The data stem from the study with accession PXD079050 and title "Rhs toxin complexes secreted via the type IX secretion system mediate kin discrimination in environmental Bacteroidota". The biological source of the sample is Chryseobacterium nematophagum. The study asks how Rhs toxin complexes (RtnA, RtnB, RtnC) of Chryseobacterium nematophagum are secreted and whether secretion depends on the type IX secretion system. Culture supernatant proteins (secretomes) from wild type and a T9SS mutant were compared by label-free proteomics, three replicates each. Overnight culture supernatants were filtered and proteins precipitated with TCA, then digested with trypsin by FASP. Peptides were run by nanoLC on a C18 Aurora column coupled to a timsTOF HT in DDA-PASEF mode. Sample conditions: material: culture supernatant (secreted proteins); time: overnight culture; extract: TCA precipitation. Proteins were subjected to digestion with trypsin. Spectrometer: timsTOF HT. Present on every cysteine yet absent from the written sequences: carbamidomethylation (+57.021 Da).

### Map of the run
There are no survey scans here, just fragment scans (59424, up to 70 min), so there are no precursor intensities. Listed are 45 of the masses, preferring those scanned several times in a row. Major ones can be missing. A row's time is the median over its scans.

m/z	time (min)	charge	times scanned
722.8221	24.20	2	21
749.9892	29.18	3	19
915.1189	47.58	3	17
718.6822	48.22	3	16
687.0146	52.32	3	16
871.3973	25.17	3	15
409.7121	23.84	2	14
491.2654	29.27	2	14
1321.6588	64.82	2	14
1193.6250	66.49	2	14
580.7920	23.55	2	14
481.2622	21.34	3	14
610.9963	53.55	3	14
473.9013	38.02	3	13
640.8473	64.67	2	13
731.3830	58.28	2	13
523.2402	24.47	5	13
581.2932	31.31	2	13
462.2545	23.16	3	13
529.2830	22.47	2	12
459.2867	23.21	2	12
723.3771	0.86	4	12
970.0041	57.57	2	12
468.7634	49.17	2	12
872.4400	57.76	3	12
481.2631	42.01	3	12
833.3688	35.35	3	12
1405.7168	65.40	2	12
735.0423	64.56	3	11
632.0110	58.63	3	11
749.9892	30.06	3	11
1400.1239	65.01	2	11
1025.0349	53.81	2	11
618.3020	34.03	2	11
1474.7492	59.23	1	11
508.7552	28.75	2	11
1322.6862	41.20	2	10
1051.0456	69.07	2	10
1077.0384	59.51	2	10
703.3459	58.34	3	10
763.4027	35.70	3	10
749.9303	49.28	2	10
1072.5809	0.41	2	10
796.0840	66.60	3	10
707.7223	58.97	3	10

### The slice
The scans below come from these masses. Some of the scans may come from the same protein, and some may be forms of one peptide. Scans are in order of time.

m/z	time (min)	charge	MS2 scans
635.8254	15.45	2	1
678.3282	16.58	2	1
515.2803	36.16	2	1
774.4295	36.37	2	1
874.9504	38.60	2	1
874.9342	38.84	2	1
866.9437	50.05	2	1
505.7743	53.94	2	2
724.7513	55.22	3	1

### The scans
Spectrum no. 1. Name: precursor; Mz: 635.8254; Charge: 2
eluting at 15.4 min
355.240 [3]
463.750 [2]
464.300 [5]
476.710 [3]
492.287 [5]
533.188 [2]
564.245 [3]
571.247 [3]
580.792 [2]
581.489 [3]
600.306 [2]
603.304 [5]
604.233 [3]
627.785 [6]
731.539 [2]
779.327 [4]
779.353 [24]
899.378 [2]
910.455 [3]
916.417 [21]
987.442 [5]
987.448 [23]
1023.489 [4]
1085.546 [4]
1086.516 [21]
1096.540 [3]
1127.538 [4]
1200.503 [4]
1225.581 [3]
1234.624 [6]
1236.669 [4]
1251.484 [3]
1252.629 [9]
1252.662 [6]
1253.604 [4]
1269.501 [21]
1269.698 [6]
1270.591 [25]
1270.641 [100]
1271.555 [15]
Peptide candidates:
1. AIVAHGSGSENTK, 99%
From: Peptidase (D1632_10165, A0A3M7LB30)
Fragment assignments:
355.240	b4
464.300	a5
492.287	b5
600.306	y12²⁺
779.353	y8
899.378	y9-NH3
916.417	y9
987.448	y10
1023.489	b11
1086.516	y11
1270.641	prec

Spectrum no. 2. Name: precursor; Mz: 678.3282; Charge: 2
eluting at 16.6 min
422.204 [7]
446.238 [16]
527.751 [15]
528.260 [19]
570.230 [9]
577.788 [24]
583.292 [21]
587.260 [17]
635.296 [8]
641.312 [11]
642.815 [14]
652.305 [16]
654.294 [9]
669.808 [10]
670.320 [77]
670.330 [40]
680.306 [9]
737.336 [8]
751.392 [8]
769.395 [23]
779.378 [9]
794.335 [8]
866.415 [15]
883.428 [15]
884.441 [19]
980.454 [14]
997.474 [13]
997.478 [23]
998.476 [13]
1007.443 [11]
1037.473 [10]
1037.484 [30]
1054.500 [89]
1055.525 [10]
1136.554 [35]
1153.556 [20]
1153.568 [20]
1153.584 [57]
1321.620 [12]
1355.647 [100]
Peptide candidates:
1. AMVGNNVSHANNK, 99%
From: Large ribosomal subunit protein bL28 (rpmB, A0A3M7TIE0)
Fragment assignments:
446.238	y4
527.751	y10²⁺
570.230	b6-NH3
583.292	y5
587.260	b6
642.815	y12²⁺
652.305	y6-H2O
669.808	prec-NH3²⁺
670.330	y6
751.392	y7-H2O
769.395	y7
866.415	y8-NH3
883.428	y8
980.454	y9-NH3
997.478	y9
998.476	y9+i
1037.473	y10-NH3
1054.500	y10
1136.554	y11-NH3
1153.568	y11
1355.647	prec

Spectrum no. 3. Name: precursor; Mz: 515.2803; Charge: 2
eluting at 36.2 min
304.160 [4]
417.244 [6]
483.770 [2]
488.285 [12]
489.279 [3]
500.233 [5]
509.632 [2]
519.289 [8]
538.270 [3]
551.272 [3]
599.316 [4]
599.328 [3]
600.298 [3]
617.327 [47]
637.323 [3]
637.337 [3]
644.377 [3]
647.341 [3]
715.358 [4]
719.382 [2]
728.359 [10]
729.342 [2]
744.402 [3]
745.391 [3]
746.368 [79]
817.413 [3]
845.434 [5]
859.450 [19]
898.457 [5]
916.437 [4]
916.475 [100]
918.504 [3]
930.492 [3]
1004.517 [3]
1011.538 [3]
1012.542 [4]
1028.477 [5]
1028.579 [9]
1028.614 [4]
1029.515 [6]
Peptide candidates:
1. IGIEEALER, 99%
From: Large ribosomal subunit protein bL28 (rpmB, A0A3M7TIE0)
Fragment assignments:
304.160	y2
417.244	y3
488.285	y4
599.316	y5-H2O
600.298	y5-NH3
617.327	y5
728.359	y6-H2O
729.342	y6-NH3
746.368	y6
859.450	y7
898.457	y8-H2O
916.475	y8

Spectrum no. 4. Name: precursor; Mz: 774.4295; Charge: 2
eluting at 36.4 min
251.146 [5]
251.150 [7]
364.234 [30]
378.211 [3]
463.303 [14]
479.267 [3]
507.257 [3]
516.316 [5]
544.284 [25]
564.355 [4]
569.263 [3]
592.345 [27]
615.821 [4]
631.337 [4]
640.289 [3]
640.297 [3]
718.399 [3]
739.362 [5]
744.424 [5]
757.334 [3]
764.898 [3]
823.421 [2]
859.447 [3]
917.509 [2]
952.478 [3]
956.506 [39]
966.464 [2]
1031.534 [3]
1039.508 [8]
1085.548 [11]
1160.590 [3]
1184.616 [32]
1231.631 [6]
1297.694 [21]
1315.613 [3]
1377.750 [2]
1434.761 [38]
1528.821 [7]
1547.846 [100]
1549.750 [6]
Peptide candidates:
1. IHIVEPDLDQAVAK, 99%
From: UDP-N-acetyl-D-mannosamine dehydrogenase (D1632_06580, A0A3M7LB86)
Fragment assignments:
251.150	b2
364.234	b3
463.303	b4
516.316	y5
592.345	b5
631.337	y6
640.297	int PDLDQA
744.424	y7
859.447	y8
917.509	b8
956.506	y9
1085.548	y10
1160.590	b10
1184.616	y11
1231.631	b11
1297.694	y12
1434.761	y13
1547.846	prec

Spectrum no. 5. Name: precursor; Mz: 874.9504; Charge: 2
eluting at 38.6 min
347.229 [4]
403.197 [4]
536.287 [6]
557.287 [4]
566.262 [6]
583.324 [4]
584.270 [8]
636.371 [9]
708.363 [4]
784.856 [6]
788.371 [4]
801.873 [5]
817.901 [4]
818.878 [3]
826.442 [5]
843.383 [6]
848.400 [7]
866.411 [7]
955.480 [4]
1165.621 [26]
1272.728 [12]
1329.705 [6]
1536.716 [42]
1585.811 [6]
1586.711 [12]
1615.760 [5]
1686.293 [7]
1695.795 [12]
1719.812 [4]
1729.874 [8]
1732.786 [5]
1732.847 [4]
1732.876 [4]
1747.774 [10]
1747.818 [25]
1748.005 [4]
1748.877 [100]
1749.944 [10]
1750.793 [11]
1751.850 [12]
Peptide candidates:
1. VLPGNVM(+15.99)YELVNNDR, 60%
2. YGISYPLENQHVLSK as its M+1 isotope, 15%
3. another sequence or form, 25%
Another sequence also explains some of the peaks.
From: UDP-N-acetyl-D-mannosamine dehydrogenase (D1632_06580, A0A3M7LB86), if the peptide is right
Fragment assignments (first sequence):
826.442	b8-CH4SO
866.411	prec-NH3²⁺
1536.716	y13

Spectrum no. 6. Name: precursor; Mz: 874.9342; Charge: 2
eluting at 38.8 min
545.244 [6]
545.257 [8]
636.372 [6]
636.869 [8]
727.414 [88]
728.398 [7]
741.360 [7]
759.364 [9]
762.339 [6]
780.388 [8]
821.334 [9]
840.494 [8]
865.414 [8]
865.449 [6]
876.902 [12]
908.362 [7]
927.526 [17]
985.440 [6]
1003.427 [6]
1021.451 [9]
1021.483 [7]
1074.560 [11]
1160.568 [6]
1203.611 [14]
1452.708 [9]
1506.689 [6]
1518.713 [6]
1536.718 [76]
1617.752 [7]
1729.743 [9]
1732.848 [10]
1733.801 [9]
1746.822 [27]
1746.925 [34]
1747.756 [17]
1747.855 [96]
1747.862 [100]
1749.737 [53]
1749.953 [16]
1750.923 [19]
Peptide candidates:
1. VLPGNVM(+15.99)YELVNNDR, 60%
2. another sequence or form, 40%
From: UDP-N-acetyl-D-mannosamine dehydrogenase (D1632_06580, A0A3M7LB86), if the peptide is right
Fragment assignments:
1518.713	y13-H2O
1536.718	y13
Likely co-fragmented peptide: TSQQVEM(+15.99)SIPINDLR, 2+, precursor 873.93. Ions: y6 727.414, y7 840.494, y8 927.526, y9 1074.560, y10 1203.611

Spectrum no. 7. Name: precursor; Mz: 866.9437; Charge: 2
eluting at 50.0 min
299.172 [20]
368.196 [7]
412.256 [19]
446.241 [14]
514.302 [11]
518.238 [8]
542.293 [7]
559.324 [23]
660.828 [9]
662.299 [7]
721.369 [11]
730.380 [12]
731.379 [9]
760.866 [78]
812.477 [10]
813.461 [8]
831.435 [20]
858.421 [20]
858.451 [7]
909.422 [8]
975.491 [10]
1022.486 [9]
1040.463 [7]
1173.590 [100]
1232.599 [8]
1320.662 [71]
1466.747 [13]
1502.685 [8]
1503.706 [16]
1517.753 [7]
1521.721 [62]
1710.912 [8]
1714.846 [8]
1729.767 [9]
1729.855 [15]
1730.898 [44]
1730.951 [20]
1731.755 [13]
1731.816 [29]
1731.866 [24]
Peptide candidates:
1. VLPGNVMYELVNNDR, 90%
From: UDP-N-acetyl-D-mannosamine dehydrogenase (D1632_06580, A0A3M7LB86)
Fragment assignments:
518.238	y4
730.380	y6
731.379	y6+i
760.866	y13²⁺
858.421	prec-NH3²⁺
1022.486	y8
1502.685	y13-H2O
1503.706	y13-NH3
Likely co-fragmented peptide: ANLIFPTGSPSWSNIK, 2+, precursor 866.46. Ions: b3 299.172, b4 412.256, b5 559.324, y7 831.435, y9 975.491, y11 1173.590, y12 1320.662

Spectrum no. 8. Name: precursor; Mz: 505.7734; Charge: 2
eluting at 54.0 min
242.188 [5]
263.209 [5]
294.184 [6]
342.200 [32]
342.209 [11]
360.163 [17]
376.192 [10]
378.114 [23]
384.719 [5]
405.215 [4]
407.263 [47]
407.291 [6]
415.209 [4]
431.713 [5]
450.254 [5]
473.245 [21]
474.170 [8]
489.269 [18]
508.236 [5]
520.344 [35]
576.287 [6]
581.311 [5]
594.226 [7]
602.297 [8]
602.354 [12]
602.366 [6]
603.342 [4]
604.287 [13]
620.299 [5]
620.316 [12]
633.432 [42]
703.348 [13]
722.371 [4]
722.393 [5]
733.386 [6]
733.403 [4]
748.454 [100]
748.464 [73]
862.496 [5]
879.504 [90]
Peptide candidates:
1. MMDLIFLK, 99%
From: UDP-N-acetyl-D-mannosamine dehydrogenase (D1632_06580, A0A3M7LB86)
Fragment assignments:
242.188	y2-H2O
342.200	int DLI
378.114	b3
407.263	y3
473.245	int MDLI
489.269	int DLIF
520.344	y4
576.287	a5
604.287	b5
633.432	y5
748.464	y6
879.504	y7

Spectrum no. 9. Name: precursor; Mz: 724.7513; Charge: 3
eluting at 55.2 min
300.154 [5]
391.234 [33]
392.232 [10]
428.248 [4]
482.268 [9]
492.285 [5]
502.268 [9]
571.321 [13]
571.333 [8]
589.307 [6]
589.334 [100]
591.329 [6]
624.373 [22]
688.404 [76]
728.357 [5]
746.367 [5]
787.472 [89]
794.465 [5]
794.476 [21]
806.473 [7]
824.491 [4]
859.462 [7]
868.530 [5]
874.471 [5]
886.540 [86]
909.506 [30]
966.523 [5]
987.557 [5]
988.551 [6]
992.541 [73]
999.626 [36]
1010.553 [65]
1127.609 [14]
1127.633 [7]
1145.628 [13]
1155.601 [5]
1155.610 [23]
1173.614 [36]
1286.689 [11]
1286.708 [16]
Peptide candidates:
1. ADIKPVVADTYLVVVPTPFK, 99%
From: UDP-N-acetyl-D-mannosamine dehydrogenase (D1632_06580, A0A3M7LB86)
Fragment assignments:
300.154	b3
391.234	y3
428.248	b4
492.285	y4
571.321	y5-H2O
589.334	y5
624.373	b6
688.404	y6
787.472	y7
794.476	b8
868.530	y8-H2O
886.540	y8
909.506	b9
992.541	b10-H2O
999.626	y9
1010.553	b10
1145.628	a11
1155.601	b11-H2O
1173.614	b11
1286.708	b12

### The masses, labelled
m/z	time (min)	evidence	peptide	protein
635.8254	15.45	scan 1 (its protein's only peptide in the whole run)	AIVAHGSGSENTK	Peptidase (A0A3M7LB30) (rests on one peptide)
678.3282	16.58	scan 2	AMVGNNVSHANNK	rpmB
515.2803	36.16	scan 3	IGIEEALER	rpmB
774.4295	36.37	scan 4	IHIVEPDLDQAVAK	UDP-N-acetyl-D-mannosamine dehydrogenase (A0A3M7LB86)
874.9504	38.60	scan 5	VLPGNVM(+15.99)YELVNNDR (uncertain)	UDP-N-acetyl-D-mannosamine dehydrogenase (A0A3M7LB86), if the peptide is right
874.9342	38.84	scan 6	VLPGNVM(+15.99)YELVNNDR (uncertain)	UDP-N-acetyl-D-mannosamine dehydrogenase (A0A3M7LB86), if the peptide is right
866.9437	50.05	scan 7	VLPGNVMYELVNNDR	UDP-N-acetyl-D-mannosamine dehydrogenase (A0A3M7LB86)
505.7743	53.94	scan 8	MMDLIFLK	UDP-N-acetyl-D-mannosamine dehydrogenase (A0A3M7LB86)
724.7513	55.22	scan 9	ADIKPVVADTYLVVVPTPFK	UDP-N-acetyl-D-mannosamine dehydrogenase (A0A3M7LB86)

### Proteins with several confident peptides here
- Scans 2 and 3: 2 peptides of Large ribosomal subunit protein bL28 (rpmB, A0A3M7TIE0). These scans cover residues 12-24 and 62-70 of its 78 residues.
- Scans 4, 7, 8 and 9: 4 peptides of UDP-N-acetyl-D-mannosamine dehydrogenase (D1632_06580, A0A3M7LB86). These scans cover residues 46-59, 68-87, 128-135 and 152-166 of its 402 residues. Scans 5 and 6 may belong here too.